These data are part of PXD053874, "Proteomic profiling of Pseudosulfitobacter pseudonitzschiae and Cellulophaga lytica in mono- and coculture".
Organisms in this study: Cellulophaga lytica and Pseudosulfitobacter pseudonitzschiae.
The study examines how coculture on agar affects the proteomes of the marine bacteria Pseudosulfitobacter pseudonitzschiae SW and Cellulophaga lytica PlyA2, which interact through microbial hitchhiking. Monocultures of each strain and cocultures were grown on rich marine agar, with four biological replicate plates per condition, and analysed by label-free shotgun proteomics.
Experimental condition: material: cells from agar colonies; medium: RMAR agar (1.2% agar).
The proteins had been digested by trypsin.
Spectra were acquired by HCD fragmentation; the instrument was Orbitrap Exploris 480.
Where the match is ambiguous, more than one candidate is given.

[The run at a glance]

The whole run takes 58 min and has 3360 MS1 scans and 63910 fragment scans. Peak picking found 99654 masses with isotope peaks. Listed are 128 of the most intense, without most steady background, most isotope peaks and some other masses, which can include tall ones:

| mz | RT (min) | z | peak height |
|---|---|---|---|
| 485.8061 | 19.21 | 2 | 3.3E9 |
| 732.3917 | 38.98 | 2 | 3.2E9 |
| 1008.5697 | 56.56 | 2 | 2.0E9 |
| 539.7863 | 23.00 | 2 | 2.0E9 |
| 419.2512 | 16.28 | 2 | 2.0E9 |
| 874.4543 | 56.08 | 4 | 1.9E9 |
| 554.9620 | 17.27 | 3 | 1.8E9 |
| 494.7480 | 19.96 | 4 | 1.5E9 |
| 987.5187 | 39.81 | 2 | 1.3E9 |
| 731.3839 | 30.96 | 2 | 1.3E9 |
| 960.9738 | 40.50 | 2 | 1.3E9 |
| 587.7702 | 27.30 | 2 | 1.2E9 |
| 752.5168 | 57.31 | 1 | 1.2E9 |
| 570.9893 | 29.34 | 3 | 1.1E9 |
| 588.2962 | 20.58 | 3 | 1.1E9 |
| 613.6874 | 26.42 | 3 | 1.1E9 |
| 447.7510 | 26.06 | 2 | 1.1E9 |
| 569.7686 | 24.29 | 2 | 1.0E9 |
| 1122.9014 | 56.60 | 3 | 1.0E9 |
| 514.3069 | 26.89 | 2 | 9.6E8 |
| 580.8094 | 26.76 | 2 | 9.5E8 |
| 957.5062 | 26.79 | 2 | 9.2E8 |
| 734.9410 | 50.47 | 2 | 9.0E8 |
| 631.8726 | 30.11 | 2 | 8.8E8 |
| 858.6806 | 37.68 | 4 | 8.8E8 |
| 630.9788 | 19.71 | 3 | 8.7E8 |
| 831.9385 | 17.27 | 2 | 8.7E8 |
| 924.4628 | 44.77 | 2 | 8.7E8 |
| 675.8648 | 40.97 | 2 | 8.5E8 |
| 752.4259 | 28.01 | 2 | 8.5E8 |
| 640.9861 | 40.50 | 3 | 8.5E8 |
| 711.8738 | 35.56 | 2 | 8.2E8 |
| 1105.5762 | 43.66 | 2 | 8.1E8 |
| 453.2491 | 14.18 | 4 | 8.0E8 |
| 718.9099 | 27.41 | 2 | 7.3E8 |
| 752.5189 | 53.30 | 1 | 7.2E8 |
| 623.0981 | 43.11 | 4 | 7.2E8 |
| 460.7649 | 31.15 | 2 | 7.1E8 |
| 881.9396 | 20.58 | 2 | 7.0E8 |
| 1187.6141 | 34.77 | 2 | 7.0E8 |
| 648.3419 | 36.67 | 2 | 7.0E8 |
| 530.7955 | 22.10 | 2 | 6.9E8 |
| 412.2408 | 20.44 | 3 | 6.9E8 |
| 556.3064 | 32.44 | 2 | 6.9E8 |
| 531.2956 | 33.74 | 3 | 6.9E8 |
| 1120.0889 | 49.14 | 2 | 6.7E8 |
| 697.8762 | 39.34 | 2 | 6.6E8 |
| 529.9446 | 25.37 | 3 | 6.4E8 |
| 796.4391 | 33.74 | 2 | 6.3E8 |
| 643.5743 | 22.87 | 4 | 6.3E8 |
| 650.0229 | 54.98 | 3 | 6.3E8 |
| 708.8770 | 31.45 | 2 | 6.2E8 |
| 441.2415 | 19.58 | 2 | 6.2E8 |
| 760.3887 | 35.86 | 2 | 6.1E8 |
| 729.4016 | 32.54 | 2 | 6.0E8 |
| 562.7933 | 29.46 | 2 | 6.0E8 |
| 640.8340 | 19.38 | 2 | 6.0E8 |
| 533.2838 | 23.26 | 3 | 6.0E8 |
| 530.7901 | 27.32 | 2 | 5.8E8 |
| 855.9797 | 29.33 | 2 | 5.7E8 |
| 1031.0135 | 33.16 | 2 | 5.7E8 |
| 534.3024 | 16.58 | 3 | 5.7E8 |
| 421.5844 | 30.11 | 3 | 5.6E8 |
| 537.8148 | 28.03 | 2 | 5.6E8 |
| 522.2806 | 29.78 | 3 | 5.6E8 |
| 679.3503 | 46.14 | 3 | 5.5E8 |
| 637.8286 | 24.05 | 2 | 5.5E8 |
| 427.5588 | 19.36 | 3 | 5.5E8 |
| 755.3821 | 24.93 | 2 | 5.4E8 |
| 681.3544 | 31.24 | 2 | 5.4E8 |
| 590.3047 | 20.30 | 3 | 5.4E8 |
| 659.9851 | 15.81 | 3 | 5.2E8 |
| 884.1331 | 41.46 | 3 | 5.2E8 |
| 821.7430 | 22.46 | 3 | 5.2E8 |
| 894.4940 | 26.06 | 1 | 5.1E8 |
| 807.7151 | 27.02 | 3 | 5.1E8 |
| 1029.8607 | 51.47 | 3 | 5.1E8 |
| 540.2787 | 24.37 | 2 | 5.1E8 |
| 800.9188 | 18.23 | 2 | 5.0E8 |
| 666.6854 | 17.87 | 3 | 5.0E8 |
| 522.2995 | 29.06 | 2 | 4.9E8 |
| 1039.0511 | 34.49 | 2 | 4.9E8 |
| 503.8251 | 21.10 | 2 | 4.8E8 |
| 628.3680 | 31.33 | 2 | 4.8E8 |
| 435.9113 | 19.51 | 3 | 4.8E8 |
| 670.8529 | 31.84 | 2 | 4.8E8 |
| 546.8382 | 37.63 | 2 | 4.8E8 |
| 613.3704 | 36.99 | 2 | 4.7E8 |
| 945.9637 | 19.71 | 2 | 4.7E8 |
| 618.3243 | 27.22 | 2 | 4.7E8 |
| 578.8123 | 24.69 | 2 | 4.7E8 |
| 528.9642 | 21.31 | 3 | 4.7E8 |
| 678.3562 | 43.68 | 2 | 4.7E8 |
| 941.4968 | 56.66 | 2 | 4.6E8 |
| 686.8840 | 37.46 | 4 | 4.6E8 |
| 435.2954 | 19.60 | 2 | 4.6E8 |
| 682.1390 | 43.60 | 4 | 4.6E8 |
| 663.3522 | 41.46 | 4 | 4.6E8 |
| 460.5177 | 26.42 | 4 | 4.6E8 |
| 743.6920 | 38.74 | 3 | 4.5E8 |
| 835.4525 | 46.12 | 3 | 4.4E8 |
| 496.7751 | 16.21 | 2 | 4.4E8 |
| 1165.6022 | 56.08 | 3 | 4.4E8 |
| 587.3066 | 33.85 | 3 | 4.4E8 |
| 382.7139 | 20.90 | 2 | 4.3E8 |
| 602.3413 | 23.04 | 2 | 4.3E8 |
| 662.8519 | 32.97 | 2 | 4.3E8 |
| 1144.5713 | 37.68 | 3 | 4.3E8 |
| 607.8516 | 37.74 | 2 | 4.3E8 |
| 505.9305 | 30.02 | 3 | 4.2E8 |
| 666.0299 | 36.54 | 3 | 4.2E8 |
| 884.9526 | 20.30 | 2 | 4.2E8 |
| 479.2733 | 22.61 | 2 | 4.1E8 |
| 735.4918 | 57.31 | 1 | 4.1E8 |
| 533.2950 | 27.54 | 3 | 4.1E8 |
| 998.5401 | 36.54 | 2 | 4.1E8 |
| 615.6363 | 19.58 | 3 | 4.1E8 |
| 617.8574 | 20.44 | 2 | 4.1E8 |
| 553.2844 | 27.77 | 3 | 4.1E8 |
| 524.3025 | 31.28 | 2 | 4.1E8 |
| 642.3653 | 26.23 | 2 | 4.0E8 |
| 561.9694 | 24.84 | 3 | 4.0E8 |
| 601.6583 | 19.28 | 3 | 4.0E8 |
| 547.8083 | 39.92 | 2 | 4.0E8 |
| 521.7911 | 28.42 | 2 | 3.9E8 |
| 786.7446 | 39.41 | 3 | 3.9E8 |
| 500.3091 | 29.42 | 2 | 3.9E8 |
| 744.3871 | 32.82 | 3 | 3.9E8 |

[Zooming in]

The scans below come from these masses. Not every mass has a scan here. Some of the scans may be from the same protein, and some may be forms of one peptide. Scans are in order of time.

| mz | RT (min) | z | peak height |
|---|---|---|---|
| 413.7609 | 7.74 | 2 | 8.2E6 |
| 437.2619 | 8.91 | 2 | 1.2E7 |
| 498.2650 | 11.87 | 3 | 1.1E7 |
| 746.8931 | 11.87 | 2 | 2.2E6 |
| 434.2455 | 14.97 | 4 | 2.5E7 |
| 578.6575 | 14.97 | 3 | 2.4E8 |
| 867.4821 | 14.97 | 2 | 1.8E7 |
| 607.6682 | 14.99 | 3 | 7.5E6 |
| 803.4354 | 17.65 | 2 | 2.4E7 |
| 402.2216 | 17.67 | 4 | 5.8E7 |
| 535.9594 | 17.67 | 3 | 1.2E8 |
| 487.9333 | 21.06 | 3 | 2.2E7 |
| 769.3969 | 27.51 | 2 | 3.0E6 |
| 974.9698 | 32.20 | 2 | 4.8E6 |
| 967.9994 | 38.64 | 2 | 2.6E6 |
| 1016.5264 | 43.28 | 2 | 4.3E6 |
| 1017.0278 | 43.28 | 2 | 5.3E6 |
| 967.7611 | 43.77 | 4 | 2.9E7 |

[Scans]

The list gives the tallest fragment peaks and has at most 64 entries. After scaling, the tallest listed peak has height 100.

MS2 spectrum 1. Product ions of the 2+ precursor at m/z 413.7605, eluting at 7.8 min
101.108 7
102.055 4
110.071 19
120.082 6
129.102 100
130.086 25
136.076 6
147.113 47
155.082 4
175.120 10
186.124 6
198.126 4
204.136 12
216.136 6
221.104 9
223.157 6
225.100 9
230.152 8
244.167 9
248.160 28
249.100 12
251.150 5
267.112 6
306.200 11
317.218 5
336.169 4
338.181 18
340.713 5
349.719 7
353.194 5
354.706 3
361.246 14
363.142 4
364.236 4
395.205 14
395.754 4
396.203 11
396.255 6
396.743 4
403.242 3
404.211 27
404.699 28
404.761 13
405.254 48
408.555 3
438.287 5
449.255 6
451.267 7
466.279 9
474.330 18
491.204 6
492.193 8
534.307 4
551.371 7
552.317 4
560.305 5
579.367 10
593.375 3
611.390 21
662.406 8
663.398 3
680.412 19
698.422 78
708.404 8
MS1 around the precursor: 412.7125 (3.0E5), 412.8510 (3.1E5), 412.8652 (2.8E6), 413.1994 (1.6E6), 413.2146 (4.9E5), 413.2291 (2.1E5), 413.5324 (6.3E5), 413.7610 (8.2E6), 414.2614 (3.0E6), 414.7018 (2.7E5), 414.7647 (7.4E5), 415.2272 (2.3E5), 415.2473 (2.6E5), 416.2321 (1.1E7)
Top candidate: KSHILTK
Chance of being right: 99%
From: Large ribosomal subunit protein bL35 (rpmI, F0RHF6)
Annotated peaks: y(1) 147.113; y(2) 248.160; y(3) 361.246; y(4) 474.330; y(5) 611.390; y(5)^2+ 306.200; y(6) 698.422; y(6)^2+ 349.719; b(2) 216.136; b(3) 353.194; b(4) 466.279; b(5) 579.367; b(6) 680.412; b(6)^2+ 340.713; y(1)-H2O 129.102; y(1)-NH3 130.086; y(2)-H2O 230.152; y(5)-H2O 593.375; b(2)-H2O 198.126; b(3)-NH3 336.169; b(4)-NH3 449.255; b(6)-H2O 662.406; a(1) 101.108; a(4) 438.287; a(5) 551.371; parent-H2O^2+ 404.761; parent-NH3^2+ 405.254; internal HI-CO 223.157; internal SH 225.100; internal HI 251.150; internal SHI 338.181; internal HIL 364.236; internal SHIL 451.267; imm H 110.071

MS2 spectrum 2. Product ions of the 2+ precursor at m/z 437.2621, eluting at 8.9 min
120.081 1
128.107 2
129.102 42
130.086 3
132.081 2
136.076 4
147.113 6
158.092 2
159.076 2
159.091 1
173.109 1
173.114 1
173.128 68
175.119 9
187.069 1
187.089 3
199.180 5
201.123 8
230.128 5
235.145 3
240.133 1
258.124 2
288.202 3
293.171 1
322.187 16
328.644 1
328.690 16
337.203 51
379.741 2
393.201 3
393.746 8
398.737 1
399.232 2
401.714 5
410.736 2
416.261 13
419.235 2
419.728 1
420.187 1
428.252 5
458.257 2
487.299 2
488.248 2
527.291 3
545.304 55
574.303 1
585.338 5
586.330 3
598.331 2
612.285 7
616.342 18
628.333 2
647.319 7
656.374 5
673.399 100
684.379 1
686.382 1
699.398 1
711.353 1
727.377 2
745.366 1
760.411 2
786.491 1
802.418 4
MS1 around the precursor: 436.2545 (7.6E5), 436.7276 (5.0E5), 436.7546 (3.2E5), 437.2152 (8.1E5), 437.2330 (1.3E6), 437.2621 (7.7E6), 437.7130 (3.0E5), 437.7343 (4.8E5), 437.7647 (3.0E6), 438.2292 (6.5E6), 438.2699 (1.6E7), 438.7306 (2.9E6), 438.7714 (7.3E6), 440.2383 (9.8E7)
Top candidate: SIKEQLR
Chance of being right: 99%
From: Large ribosomal subunit protein bL35 (rpmI, F0RHF6)
Annotated peaks: y(1) 175.119; y(2) 288.202; y(3) 416.261; y(4) 545.304; y(5) 673.399; y(5)^2+ 337.203; y(6) 786.491; y(6)^2+ 393.746; b(2) 201.123; b(4) 458.257; b(6) 699.398; y(1)-NH3 158.092; y(3)-NH3 399.232; y(4)-H2O 527.291; y(5)-NH3 656.374; y(5)-NH3^2+ 328.690; a(2) 173.128; parent-H2O^2+ 428.252

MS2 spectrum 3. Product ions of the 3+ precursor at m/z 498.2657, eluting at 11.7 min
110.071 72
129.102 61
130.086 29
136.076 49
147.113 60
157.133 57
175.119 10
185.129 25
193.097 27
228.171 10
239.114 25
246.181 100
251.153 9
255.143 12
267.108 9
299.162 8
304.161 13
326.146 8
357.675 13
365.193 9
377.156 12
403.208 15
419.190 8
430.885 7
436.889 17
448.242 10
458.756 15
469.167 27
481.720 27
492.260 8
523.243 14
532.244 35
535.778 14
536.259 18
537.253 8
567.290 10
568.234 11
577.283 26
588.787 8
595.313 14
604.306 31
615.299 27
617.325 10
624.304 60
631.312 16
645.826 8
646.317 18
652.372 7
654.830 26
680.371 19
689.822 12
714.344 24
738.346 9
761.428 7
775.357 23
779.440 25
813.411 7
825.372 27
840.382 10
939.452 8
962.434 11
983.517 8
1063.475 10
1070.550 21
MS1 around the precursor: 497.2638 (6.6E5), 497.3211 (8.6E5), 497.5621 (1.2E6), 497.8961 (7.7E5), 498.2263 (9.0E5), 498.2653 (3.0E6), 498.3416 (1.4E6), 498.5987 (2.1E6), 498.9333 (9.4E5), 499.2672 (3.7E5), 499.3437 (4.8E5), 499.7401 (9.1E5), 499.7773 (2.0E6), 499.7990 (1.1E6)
Top candidate: ALTHSGLVHESDVK
Chance of being right: 99%
From: Large ribosomal subunit protein bL35 (rpmI, F0RHF6)
Annotated peaks: y(1) 147.113; y(2) 246.181; y(4) 448.242; y(5) 577.283; y(6) 714.344; y(6)^2+ 357.675; y(7) 813.411; y(9) 983.517; y(9)^2+ 492.260; y(10) 1070.550; y(10)^2+ 535.778; y(11)^2+ 604.306; y(11)^3+ 403.208; y(12)^2+ 654.830; y(12)^3+ 436.889; b(2) 185.129; b(6) 567.290; b(7) 680.371; b(8) 779.440; b(9)^2+ 458.756; b(12)^2+ 624.304; y(1)-H2O 129.102; y(1)-NH3 130.086; y(2)-H2O 228.171; y(12)-H2O^2+ 645.826; y(12)-NH3^2+ 646.317; b(8)-H2O 761.428; b(12)-H2O^2+ 615.299; a(2) 157.133; internal TH 239.114; internal HE 267.108; internal THS 326.146; internal HESD 469.167; imm H 110.071

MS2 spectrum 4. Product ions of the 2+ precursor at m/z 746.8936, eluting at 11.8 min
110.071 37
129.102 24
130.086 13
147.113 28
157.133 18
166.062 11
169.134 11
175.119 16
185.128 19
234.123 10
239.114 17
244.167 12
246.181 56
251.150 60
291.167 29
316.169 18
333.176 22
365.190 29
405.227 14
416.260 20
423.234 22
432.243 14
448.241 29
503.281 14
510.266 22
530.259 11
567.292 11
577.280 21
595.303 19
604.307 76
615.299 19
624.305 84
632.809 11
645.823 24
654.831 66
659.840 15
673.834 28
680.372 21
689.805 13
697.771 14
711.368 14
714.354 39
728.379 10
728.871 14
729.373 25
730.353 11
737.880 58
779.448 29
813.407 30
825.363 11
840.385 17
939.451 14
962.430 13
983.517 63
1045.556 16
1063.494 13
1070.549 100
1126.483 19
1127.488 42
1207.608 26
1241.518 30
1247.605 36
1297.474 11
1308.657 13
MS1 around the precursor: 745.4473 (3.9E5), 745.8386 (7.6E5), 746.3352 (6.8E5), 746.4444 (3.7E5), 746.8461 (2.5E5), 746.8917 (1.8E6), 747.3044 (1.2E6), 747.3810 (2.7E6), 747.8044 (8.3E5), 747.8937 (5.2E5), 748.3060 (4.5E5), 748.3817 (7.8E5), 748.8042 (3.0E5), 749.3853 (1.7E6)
The same neutral mass as scan 3, in a different charge state and at about the same time. Shared peaks include scan 3's y(2), y(4), y(5), y(7), y(9), y(10), y(11)^2+ and y(12)^2+.
Top candidate: ALTHSGLVHESDVK
Chance of being right: 99%
From: Large ribosomal subunit protein bL35 (rpmI, F0RHF6)
Annotated peaks: y(1) 147.113; y(2) 246.181; y(4) 448.241; y(5) 577.280; y(7) 813.407; y(9) 983.517; y(10) 1070.549; y(11) 1207.608; y(11)^2+ 604.307; y(12) 1308.657; y(12)^2+ 654.831; y(13)^2+ 711.368; b(2) 185.128; b(4) 423.234; b(5) 510.266; b(6) 567.292; b(7) 680.372; b(8) 779.448; b(10) 1045.556; b(12) 1247.605; b(12)^2+ 624.305; b(13)^2+ 673.834; y(1)-H2O 129.102; y(1)-NH3 130.086; y(11)-H2O^2+ 595.303; y(12)-H2O^2+ 645.823; b(4)-H2O 405.227; b(12)-H2O^2+ 615.299; a(2) 157.133; parent-H2O^2+ 737.880; internal TH 239.114; imm H 110.071

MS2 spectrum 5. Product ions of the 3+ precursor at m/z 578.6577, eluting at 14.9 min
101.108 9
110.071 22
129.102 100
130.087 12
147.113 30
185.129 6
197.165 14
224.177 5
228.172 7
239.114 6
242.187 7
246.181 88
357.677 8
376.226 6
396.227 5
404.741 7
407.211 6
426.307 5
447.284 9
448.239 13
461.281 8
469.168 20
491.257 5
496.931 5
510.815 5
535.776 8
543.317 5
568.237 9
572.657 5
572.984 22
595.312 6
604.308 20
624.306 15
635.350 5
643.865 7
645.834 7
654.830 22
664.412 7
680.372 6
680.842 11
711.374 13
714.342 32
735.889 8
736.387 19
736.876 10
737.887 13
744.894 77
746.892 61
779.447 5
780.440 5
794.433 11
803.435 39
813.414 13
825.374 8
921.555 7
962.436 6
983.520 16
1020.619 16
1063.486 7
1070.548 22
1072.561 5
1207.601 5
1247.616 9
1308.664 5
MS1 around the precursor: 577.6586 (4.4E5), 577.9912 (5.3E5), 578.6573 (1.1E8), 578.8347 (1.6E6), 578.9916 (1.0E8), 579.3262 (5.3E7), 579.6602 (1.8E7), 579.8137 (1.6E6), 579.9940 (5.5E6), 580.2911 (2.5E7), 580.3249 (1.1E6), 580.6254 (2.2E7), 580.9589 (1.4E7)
Compared with scan 3, the neutral mass is about 241.18 Da heavier. Recurring here: scan 3's y(6), y(6)^2+, y(7), y(9), y(10), y(10)^2+, y(11)^2+ and y(12)^2+. Moved by the same mass, divided by the ion's charge: that scan's b(2) to 426.307 (b(4) here), b(7) to 921.555 (b(9) here), b(8) to 1020.619 (b(10) here), b(12)^2+ to 744.894 (b(14)^2+ here).
Top candidate: KLALTHSGLVHESDVK
Chance of being right: 99%
From: Large ribosomal subunit protein bL35 (rpmI, F0RHF6)
Annotated peaks: y(1) 147.113; y(2) 246.181; y(4) 448.239; y(6) 714.342; y(6)^2+ 357.677; y(7) 813.414; y(7)^2+ 407.211; y(9) 983.520; y(10) 1070.548; y(10)^2+ 535.776; y(11) 1207.601; y(11)^2+ 604.308; y(12) 1308.664; y(12)^2+ 654.830; y(13)^2+ 711.374; y(14)^2+ 746.892; y(15)^2+ 803.435; b(2) 242.187; b(4) 426.307; b(6) 664.412; b(7)^2+ 376.226; b(8)^2+ 404.741; b(9) 921.555; b(9)^2+ 461.281; b(10) 1020.619; b(10)^2+ 510.815; b(12)^2+ 643.865; b(14)^2+ 744.894; b(15)^2+ 794.433; y(1)-H2O 129.102; y(1)-NH3 130.087; y(2)-H2O 228.172; y(12)-H2O^2+ 645.834; y(14)-H2O^2+ 737.887; b(2)-H2O 224.177; b(8)-NH3^2+ 396.227; b(12)-NH3^2+ 635.350; b(14)-H2O^2+ 735.889; b(14)-NH3^2+ 736.387; a(1) 101.108; parent-H2O^3+ 572.657; parent-NH3^3+ 572.984; internal LA 185.129; internal TH 239.114; internal HESD 469.168; imm H 110.071

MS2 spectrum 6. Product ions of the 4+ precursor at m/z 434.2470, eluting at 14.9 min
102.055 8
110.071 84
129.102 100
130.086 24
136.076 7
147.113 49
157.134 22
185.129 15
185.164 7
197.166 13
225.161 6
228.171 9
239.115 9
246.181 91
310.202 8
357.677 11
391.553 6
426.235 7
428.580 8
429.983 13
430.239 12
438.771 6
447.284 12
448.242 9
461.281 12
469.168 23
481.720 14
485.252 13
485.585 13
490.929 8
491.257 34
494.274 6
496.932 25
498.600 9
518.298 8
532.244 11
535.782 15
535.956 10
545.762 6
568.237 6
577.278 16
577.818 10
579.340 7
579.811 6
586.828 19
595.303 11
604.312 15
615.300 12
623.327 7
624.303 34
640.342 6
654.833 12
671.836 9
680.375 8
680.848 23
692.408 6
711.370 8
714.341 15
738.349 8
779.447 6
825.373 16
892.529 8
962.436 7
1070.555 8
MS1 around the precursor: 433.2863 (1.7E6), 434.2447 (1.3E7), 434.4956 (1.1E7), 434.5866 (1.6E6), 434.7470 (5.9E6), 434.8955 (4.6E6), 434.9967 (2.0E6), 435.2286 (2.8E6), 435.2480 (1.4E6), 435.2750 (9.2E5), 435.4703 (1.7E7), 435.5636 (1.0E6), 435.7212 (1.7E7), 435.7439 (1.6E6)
Same neutral mass as scan 5, in a different charge state and at about the same time. The peaks in common include that scan's y(4), y(6), y(6)^2+, y(10), y(10)^2+, y(11)^2+, y(12)^2+ and y(13)^2+.
Top candidate: KLALTHSGLVHESDVK
Chance of being right: 99%
From: Large ribosomal subunit protein bL35 (rpmI, F0RHF6)
Annotated peaks: y(1) 147.113; y(2) 246.181; y(4) 448.242; y(5) 577.278; y(6) 714.341; y(6)^2+ 357.677; y(10) 1070.555; y(10)^2+ 535.782; y(11)^2+ 604.312; y(12)^2+ 654.833; y(13)^2+ 711.370; y(15)^3+ 535.956; b(9)^2+ 461.281; b(11)^2+ 579.340; b(14)^3+ 496.932; y(1)-H2O 129.102; y(1)-NH3 130.086; y(2)-H2O 228.171; y(11)-H2O^2+ 595.303; b(2)-NH3 225.161; parent-NH3^4+ 429.983; internal LA-CO 157.134; internal LA 185.129; internal TH 239.115; internal HESD 469.168; imm E 102.055; imm H 110.071

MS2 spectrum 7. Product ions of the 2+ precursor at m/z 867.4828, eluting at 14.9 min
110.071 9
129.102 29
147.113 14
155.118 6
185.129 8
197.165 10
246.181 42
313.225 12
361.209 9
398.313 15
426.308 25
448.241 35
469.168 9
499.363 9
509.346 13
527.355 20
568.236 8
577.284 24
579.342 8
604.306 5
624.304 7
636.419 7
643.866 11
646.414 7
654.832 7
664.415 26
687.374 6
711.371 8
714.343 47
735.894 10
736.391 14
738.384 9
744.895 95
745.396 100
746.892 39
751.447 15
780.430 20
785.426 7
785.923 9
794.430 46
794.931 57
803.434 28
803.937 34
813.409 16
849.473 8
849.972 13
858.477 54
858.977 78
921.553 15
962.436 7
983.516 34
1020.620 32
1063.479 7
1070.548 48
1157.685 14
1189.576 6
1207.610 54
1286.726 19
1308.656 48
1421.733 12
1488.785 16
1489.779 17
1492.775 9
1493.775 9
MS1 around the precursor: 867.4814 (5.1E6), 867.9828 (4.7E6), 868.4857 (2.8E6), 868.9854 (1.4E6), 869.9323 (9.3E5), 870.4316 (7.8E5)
Same neutral mass as scan 5, in a different charge state and at about the same time. The peaks in common include that scan's y(10), y(11), y(11)^2+, y(12), y(12)^2+, y(13)^2+, y(14)^2+ and y(15)^2+.
Top candidate: KLALTHSGLVHESDVK
Chance of being right: 99%
From: Large ribosomal subunit protein bL35 (rpmI, F0RHF6)
Annotated peaks: y(1) 147.113; y(2) 246.181; y(3) 361.209; y(4) 448.241; y(5) 577.284; y(6) 714.343; y(7) 813.409; y(9) 983.516; y(10) 1070.548; y(11) 1207.610; y(11)^2+ 604.306; y(12) 1308.656; y(12)^2+ 654.832; y(13) 1421.733; y(13)^2+ 711.371; y(14) 1492.775; y(14)^2+ 746.892; y(15)^2+ 803.434; b(3) 313.225; b(4) 426.308; b(5) 527.355; b(6) 664.415; b(7) 751.447; b(9) 921.553; b(10) 1020.620; b(11) 1157.685; b(11)^2+ 579.342; b(12) 1286.726; b(12)^2+ 643.866; b(13)^2+ 687.374; b(14) 1488.785; b(14)^2+ 744.895; b(15)^2+ 794.430; y(1)-H2O 129.102; y(14)-NH3^2+ 738.384; b(5)-H2O 509.346; b(14)-H2O^2+ 735.894; b(15)-H2O^2+ 785.426; b(15)-NH3^2+ 785.923; a(4) 398.313; a(5) 499.363; a(6) 636.419; parent-H2O^2+ 858.477; internal LA 185.129; internal HESD 469.168; imm H 110.071; b(14)-H2O^2+ iso1 736.391; b(14)^2+ iso1 745.396; b(15)^2+ iso1 794.931; y(15)^2+ iso1 803.937; parent-H2O^2+ iso1 858.977; b(14) iso1 1489.779; y(14) iso1 1493.775

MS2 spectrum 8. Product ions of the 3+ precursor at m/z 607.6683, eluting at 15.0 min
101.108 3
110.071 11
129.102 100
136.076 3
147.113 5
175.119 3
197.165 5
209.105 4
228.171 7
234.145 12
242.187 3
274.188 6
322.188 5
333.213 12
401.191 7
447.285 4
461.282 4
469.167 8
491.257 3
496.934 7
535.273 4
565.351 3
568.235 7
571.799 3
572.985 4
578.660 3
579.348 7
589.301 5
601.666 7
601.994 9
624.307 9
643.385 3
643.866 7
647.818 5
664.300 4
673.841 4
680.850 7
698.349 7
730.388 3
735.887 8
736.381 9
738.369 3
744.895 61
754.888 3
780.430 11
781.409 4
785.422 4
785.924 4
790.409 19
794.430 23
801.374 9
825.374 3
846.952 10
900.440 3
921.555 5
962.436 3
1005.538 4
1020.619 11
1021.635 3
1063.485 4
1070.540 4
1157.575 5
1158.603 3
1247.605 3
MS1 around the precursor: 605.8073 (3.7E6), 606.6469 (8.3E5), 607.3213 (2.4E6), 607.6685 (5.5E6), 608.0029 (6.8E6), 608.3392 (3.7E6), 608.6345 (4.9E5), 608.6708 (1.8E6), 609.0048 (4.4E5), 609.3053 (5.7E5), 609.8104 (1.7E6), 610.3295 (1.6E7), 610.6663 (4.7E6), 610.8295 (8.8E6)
Top candidate: ALTHSGLVHESDVKSIK
Chance of being right: 40%
Also possible: KIWTVDTTSASENKLK (5%)
More than one peptide fits the precursor and some of the fragments.
From: Large ribosomal subunit protein bL35 (rpmI, F0RHF6), if the peptide is right
Annotated peaks (best match): y(1) 147.113; b(12) 1247.605; b(12)^2+ 624.307; b(13)^2+ 673.841; b(15)^2+ 781.409; y(1)-H2O 129.102; y(2)-H2O 242.187; parent-H2O^3+ 601.666; parent-NH3^3+ 601.994; imm K 101.108; imm H 110.071

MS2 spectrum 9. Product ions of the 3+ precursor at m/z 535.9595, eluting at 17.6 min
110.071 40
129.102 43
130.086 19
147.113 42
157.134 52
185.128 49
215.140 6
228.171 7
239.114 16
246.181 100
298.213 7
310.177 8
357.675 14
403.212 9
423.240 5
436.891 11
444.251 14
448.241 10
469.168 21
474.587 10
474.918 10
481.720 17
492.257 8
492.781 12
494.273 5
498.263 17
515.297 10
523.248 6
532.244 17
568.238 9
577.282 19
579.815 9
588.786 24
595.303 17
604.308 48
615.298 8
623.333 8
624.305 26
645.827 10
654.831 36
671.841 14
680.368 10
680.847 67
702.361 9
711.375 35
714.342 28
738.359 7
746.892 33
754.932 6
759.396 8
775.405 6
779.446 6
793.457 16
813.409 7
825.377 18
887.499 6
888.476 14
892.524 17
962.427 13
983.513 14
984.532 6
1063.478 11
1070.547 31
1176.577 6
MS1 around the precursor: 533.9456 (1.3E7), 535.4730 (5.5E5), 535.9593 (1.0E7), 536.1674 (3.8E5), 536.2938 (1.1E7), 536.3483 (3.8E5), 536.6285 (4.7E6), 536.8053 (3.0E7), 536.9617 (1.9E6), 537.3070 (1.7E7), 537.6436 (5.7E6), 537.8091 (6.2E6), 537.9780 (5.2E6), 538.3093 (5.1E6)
Compared with scan 3, this peptide measures about 113.08 Da heavier. The peaks in common include that scan's y(6)^2+, y(7), y(9), y(9)^2+, y(10), y(11)^2+, y(12)^2+ and y(12)^3+. Shifted by that mass, divided by the ion's charge: scan 3's b(2) to 298.213 (b(3) here), b(6) to 680.368 (b(7) here), b(7) to 793.457 (b(8) here), b(8) to 892.524 (b(9) here), b(9)^2+ to 515.297 (b(10)^2+ here).
Top candidate: LALTHSGLVHESDVK
Chance of being right: 99%
From: Large ribosomal subunit protein bL35 (rpmI, F0RHF6)
Annotated peaks: y(1) 147.113; y(2) 246.181; y(4) 448.241; y(5) 577.282; y(6) 714.342; y(6)^2+ 357.675; y(7) 813.409; y(9) 983.513; y(9)^2+ 492.257; y(10) 1070.547; y(11)^2+ 604.308; y(12)^2+ 654.831; y(12)^3+ 436.891; y(13)^2+ 711.375; y(13)^3+ 474.587; y(14)^2+ 746.892; y(14)^3+ 498.263; b(2) 185.128; b(3) 298.213; b(7) 680.368; b(8) 793.457; b(9) 892.524; b(10)^2+ 515.297; b(11)^2+ 579.815; b(12)^2+ 623.333; b(13)^2+ 680.847; y(1)-H2O 129.102; y(1)-NH3 130.086; y(2)-H2O 228.171; y(11)-H2O^2+ 595.303; y(12)-H2O^2+ 645.827; y(13)-H2O^2+ 702.361; b(13)-H2O^2+ 671.841; a(2) 157.134; internal LT 215.140; internal TH 239.114; internal HESD 469.168; imm H 110.071; y(13)^3+ iso1 474.918

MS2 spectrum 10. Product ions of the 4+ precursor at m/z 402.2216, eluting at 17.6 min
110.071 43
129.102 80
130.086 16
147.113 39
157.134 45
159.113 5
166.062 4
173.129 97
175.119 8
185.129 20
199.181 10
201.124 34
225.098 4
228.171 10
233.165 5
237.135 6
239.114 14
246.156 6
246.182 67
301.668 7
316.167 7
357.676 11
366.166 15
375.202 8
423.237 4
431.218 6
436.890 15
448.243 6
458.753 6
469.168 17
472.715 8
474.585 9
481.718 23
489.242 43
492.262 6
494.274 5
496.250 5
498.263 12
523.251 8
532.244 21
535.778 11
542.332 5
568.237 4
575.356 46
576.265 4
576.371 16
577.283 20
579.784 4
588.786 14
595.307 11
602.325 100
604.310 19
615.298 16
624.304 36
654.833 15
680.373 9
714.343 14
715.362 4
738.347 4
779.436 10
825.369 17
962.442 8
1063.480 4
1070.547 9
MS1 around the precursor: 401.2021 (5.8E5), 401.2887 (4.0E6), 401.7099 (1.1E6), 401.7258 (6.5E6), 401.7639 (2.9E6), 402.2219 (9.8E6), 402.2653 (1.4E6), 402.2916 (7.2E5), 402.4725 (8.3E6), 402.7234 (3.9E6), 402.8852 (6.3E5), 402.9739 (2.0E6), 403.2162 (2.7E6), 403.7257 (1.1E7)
Same neutral mass as scan 9, in a different charge state and at about the same time. Shared peaks include scan 9's y(6)^2+, y(9)^2+, y(10), y(11)^2+, y(12)^2+, y(12)^3+, y(13)^3+ and y(14)^3+.
Top candidate: LALTHSGLVHESDVK
Chance of being right: 99%
From: Large ribosomal subunit protein bL35 (rpmI, F0RHF6)
Annotated peaks: y(1) 147.113; y(2) 246.182; y(4) 448.243; y(5) 577.283; y(6) 714.343; y(6)^2+ 357.676; y(9)^2+ 492.262; y(10) 1070.547; y(10)^2+ 535.778; y(11)^2+ 604.310; y(12)^2+ 654.833; y(12)^3+ 436.890; y(13)^3+ 474.585; y(14)^3+ 498.263; b(2) 185.129; b(7) 680.373; y(1)-H2O 129.102; y(1)-NH3 130.086; y(2)-H2O 228.171; y(4)-NH3 431.218; y(11)-H2O^2+ 595.307; a(2) 157.134; internal ALTH 423.237; internal HESD 469.168; imm H 110.071

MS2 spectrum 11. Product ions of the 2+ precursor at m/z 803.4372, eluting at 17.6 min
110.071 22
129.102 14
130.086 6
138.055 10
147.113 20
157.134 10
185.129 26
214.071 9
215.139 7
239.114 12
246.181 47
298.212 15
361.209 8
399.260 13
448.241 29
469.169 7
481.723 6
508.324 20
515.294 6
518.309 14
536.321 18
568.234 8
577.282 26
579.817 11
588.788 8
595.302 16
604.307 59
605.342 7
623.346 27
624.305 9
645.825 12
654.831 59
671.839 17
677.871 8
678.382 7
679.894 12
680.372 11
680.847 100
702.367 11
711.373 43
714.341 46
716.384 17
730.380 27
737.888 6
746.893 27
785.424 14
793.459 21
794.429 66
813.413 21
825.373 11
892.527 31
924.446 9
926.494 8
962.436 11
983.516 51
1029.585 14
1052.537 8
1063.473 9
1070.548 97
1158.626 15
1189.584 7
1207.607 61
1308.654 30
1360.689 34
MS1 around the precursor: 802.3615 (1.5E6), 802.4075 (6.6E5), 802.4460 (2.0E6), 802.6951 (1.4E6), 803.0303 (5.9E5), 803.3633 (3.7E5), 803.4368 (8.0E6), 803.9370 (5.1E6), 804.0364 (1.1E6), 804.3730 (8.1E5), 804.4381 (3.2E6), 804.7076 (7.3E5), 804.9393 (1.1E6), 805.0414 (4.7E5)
Same neutral mass as scan 10, at another charge and at about the same time. The peaks in common include scan 10's y(1), y(2), y(4), y(5), y(6), y(10), y(11)^2+ and y(12)^2+.
Top candidate: LALTHSGLVHESDVK
Chance of being right: 99%
From: Large ribosomal subunit protein bL35 (rpmI, F0RHF6)
Annotated peaks: y(1) 147.113; y(2) 246.181; y(3) 361.209; y(4) 448.241; y(5) 577.282; y(6) 714.341; y(7) 813.413; y(8) 926.494; y(9) 983.516; y(10) 1070.548; y(11) 1207.607; y(11)^2+ 604.307; y(12) 1308.654; y(12)^2+ 654.831; y(13)^2+ 711.373; y(14)^2+ 746.893; b(2) 185.129; b(3) 298.212; b(4) 399.260; b(5) 536.321; b(6) 623.346; b(7) 680.372; b(8) 793.459; b(9) 892.527; b(10) 1029.585; b(10)^2+ 515.294; b(11) 1158.626; b(11)^2+ 579.817; b(13) 1360.689; b(13)^2+ 680.847; b(14)^2+ 730.380; y(1)-H2O 129.102; y(1)-NH3 130.086; y(10)-H2O 1052.537; y(11)-H2O^2+ 595.302; y(12)-H2O^2+ 645.825; y(13)-H2O^2+ 702.367; y(14)-H2O^2+ 737.888; b(5)-H2O 518.309; b(6)-H2O 605.342; b(13)-H2O^2+ 671.839; a(2) 157.134; a(5) 508.324; parent-H2O^2+ 794.429; internal LT 215.139; internal TH 239.114; internal HESD 469.169; imm H 110.071

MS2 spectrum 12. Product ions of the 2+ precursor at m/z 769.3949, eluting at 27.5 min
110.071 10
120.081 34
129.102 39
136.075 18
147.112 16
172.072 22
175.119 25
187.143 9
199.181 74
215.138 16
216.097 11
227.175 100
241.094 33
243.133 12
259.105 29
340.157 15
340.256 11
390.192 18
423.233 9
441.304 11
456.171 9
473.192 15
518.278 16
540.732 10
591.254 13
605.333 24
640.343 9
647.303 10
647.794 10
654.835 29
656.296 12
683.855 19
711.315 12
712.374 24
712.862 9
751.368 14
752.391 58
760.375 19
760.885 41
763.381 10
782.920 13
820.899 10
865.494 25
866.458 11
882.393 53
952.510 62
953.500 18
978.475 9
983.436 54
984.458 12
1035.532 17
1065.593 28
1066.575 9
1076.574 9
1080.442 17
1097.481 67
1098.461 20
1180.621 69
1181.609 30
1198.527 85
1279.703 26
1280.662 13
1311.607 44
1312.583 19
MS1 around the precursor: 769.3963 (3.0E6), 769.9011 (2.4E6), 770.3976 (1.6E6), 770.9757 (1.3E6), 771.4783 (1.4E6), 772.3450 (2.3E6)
Top candidate: LLLTNTNGC[+71.0371]NFTR
Chance of being right: 90%
From: Putative auto-transporter adhesin head GIN domain-containing protein (Celly_1980, F0RDA1)
Annotated peaks: y(1) 175.119; y(3) 423.233; y(5) 711.315; y(7) 882.393; y(8) 983.436; y(9) 1097.481; y(10) 1198.527; y(11) 1311.607; y(11)^2+ 656.296; y(12)^2+ 712.862; b(2) 227.175; b(3) 340.256; b(4) 441.304; y(9)-NH3 1080.442; y(9)-NH3^2+ 540.732; y(10)-NH3^2+ 591.254; y(11)-H2O^2+ 647.303; y(11)-NH3^2+ 647.794; a(2) 199.181; parent-H2O^2+ 760.375; parent-NH3^2+ 760.885; internal LT-CO 187.143; internal LT 215.138; internal TN 216.097; imm F 120.081
Probably co-isolated: NGSVDLSIFSKNEK [z=2] - y(1) 147.112; b(2) 172.072; b(3) 259.105; y(6) 752.391; y(8) 952.510; y(9) 1065.593; y(10) 1180.621

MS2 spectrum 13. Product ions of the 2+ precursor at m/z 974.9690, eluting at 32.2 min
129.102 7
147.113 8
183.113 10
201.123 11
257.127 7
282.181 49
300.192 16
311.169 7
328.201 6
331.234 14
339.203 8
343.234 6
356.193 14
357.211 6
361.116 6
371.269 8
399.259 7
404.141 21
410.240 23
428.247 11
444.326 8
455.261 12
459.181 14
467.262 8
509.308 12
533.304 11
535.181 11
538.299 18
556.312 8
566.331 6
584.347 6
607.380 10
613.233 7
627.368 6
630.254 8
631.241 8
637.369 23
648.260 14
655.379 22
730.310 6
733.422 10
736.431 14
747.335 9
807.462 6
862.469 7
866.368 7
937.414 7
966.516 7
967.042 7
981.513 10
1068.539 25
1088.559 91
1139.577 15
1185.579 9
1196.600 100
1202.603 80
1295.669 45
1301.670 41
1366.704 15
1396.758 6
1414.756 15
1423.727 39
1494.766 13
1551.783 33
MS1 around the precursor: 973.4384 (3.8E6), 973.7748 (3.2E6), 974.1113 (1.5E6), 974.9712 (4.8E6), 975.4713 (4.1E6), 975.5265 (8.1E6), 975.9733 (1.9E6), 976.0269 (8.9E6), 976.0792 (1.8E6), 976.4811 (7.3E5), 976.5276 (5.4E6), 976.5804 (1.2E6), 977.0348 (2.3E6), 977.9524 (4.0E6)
Top candidate: SSNDMLVNPEESISGTIR
Chance of being right: 90%
From: Putative auto-transporter adhesin head GIN domain-containing protein (Celly_1980, F0RDA1)
Annotated peaks: y(5) 533.304; y(7) 733.422; y(8) 862.469; y(10) 1088.559; y(11) 1202.603; y(12) 1301.670; y(13) 1414.756; b(4) 404.141; b(5) 535.181; b(6) 648.260; b(7) 747.335; y(11)-NH3 1185.579; b(6)-H2O 630.254; b(6)-NH3 631.241; b(7)-NH3 730.310; internal VNP 311.169; internal NDM 361.116

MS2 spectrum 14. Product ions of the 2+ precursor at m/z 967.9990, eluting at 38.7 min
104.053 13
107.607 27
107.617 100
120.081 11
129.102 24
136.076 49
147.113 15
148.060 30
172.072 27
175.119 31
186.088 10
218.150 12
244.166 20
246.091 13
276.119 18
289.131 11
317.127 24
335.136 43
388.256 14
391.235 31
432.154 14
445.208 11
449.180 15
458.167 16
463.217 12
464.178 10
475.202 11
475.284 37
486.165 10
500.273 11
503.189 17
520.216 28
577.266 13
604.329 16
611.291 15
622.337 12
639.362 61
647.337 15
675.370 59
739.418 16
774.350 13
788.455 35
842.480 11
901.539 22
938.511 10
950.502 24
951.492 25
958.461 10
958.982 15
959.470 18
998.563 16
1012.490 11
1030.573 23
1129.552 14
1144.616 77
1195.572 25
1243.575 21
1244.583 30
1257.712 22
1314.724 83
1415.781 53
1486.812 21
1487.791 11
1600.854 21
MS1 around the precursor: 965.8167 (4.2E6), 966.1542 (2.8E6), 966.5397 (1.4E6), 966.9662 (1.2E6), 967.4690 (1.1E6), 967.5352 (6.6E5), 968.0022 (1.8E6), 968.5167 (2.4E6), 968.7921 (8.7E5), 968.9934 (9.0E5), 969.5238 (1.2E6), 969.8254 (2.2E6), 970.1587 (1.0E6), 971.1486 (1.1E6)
Top candidate: NGYNATGINEIIAESGIAK
Chance of being right: 99%
From: Transcriptional regulator, TetR family (Celly_1428, F0RHZ1)
Annotated peaks: y(1) 147.113; y(2) 218.150; y(4) 388.256; y(5) 475.284; y(6) 604.329; y(7) 675.370; y(8) 788.455; y(9) 901.539; y(10) 1030.573; y(11) 1144.616; y(12) 1257.712; y(13) 1314.724; y(14) 1415.781; y(15) 1486.812; y(16) 1600.854; b(2) 172.072; b(3) 335.136; b(4) 449.180; b(5) 520.216; y(1)-H2O 129.102; b(3)-H2O 317.127; b(4)-NH3 432.154; b(5)-NH3 503.189; b(8)-NH3 774.350; parent-H2O^2+ 958.982; internal NA 186.088; imm Y 136.076

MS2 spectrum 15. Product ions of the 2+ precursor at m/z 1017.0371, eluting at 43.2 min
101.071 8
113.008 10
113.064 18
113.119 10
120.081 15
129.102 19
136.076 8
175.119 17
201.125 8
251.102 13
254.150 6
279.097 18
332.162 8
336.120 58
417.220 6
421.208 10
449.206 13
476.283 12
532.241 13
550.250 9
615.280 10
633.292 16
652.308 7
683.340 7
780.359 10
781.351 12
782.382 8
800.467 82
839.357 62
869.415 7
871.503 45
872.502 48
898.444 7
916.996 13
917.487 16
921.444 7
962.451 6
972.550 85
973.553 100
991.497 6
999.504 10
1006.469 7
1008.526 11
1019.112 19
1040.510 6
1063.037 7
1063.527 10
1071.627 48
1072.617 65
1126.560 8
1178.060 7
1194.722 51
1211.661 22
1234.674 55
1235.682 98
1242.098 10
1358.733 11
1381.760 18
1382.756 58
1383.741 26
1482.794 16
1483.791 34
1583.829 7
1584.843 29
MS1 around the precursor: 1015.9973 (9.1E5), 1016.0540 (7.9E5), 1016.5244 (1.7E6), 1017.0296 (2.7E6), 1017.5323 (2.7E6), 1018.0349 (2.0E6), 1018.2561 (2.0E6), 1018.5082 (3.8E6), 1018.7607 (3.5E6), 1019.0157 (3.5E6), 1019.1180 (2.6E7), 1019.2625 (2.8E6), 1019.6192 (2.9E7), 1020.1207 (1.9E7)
Top candidate: DYGLTTFYVTAPNITSIR via the M+1 peak
Chance of being right: 90%
From: Putative auto-transporter adhesin head GIN domain-containing protein (Celly_1980, F0RDA1)
Annotated peaks: y(1) 175.119; y(4) 476.283; y(7) 800.467; y(8) 871.503; y(9) 972.550; y(10) 1071.627; y(11) 1234.674; y(12) 1381.760; y(13) 1482.794; y(14) 1583.829; b(2) 279.097; b(3) 336.120; b(4) 449.206; b(5) 550.250; b(5)-H2O 532.241; b(6)-H2O 633.292; b(7)-H2O 780.359; a(2) 251.102; a(4) 421.208; imm F 120.081; imm Y 136.076; y(8) iso1 872.502; y(9) iso1 973.553; y(11) iso1 1235.682; y(12) iso1 1382.756; y(13) iso1 1483.791; y(14) iso1 1584.843

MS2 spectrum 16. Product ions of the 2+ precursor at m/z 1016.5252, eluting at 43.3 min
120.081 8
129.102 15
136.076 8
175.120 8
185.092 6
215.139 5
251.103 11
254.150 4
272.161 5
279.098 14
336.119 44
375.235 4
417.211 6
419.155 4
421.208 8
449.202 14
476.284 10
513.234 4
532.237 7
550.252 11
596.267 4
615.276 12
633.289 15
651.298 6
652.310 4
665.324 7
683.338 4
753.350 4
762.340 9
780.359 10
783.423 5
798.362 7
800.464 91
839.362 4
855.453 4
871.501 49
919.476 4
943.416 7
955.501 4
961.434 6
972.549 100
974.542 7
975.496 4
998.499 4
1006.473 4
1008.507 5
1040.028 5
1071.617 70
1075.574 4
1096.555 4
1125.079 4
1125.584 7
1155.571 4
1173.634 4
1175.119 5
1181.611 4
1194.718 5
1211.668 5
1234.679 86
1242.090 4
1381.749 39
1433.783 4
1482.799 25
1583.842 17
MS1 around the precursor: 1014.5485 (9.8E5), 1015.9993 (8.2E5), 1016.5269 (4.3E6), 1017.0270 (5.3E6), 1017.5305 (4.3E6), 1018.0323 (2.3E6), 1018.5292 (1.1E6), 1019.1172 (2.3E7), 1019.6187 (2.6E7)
Top candidate: DYGLTTFYVTAPNITSIR
Chance of being right: 99%
From: Putative auto-transporter adhesin head GIN domain-containing protein (Celly_1980, F0RDA1)
Annotated peaks: y(1) 175.120; y(3) 375.235; y(4) 476.284; y(7) 800.464; y(8) 871.501; y(9) 972.549; y(10) 1071.617; y(11) 1234.679; y(12) 1381.749; y(13) 1482.799; y(14) 1583.842; b(2) 279.098; b(3) 336.119; b(4) 449.202; b(5) 550.252; b(6) 651.298; b(7) 798.362; b(8) 961.434; b(5)-H2O 532.237; b(6)-H2O 633.289; b(7)-H2O 780.359; b(8)-H2O 943.416; a(2) 251.103; a(4) 421.208; internal LT 215.139; internal GLT-H2O 254.150; internal GLT 272.161; internal TTFY 513.234; imm F 120.081; imm Y 136.076

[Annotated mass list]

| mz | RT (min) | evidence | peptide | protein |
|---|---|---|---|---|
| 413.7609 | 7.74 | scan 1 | KSHILTK | rpmI |
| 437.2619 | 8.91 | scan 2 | SIKEQLR | rpmI |
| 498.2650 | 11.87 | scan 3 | ALTHSGLVHESDVK | rpmI |
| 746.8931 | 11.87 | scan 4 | ALTHSGLVHESDVK | rpmI |
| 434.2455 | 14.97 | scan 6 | KLALTHSGLVHESDVK | rpmI |
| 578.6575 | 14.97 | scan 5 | KLALTHSGLVHESDVK | rpmI |
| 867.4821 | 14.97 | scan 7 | KLALTHSGLVHESDVK | rpmI |
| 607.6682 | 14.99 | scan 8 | ALTHSGLVHESDVKSIK (only a guess) | rpmI, if the peptide is right |
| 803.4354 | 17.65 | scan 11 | LALTHSGLVHESDVK | rpmI |
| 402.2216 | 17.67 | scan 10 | LALTHSGLVHESDVK | rpmI |
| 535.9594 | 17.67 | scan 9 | LALTHSGLVHESDVK | rpmI |
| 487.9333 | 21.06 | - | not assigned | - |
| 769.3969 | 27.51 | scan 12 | LLLTNTNGC[+71.0371]NFTR | Putative auto-transporter adhesin head GIN domain-containing protein (F0RDA1) |
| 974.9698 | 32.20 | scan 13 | SSNDMLVNPEESISGTIR | Putative auto-transporter adhesin head GIN domain-containing protein (F0RDA1) |
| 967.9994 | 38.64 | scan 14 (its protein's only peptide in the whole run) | NGYNATGINEIIAESGIAK | Transcriptional regulator, TetR family (F0RHZ1) (rests on one peptide) |
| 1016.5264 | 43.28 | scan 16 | DYGLTTFYVTAPNITSIR | Putative auto-transporter adhesin head GIN domain-containing protein (F0RDA1) |
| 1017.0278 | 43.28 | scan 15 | DYGLTTFYVTAPNITSIR via the M+1 peak | Putative auto-transporter adhesin head GIN domain-containing protein (F0RDA1) |
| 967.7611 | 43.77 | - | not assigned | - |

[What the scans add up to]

- Scans 1, 2, 3, 4, 5, 6, 7, 9, 10 and 11: 5 peptides of Large ribosomal subunit protein bL35 (rpmI, F0RHF6). These scans cover residues 26-32 and 38-60 of its 62 residues. Scan 8 may belong here too.
- Scans 12, 13, 15 and 16: 3 peptides of Putative auto-transporter adhesin head GIN domain-containing protein (Celly_1980, F0RDA1). These scans cover residues 99-129 and 221-238 of its 266 residues.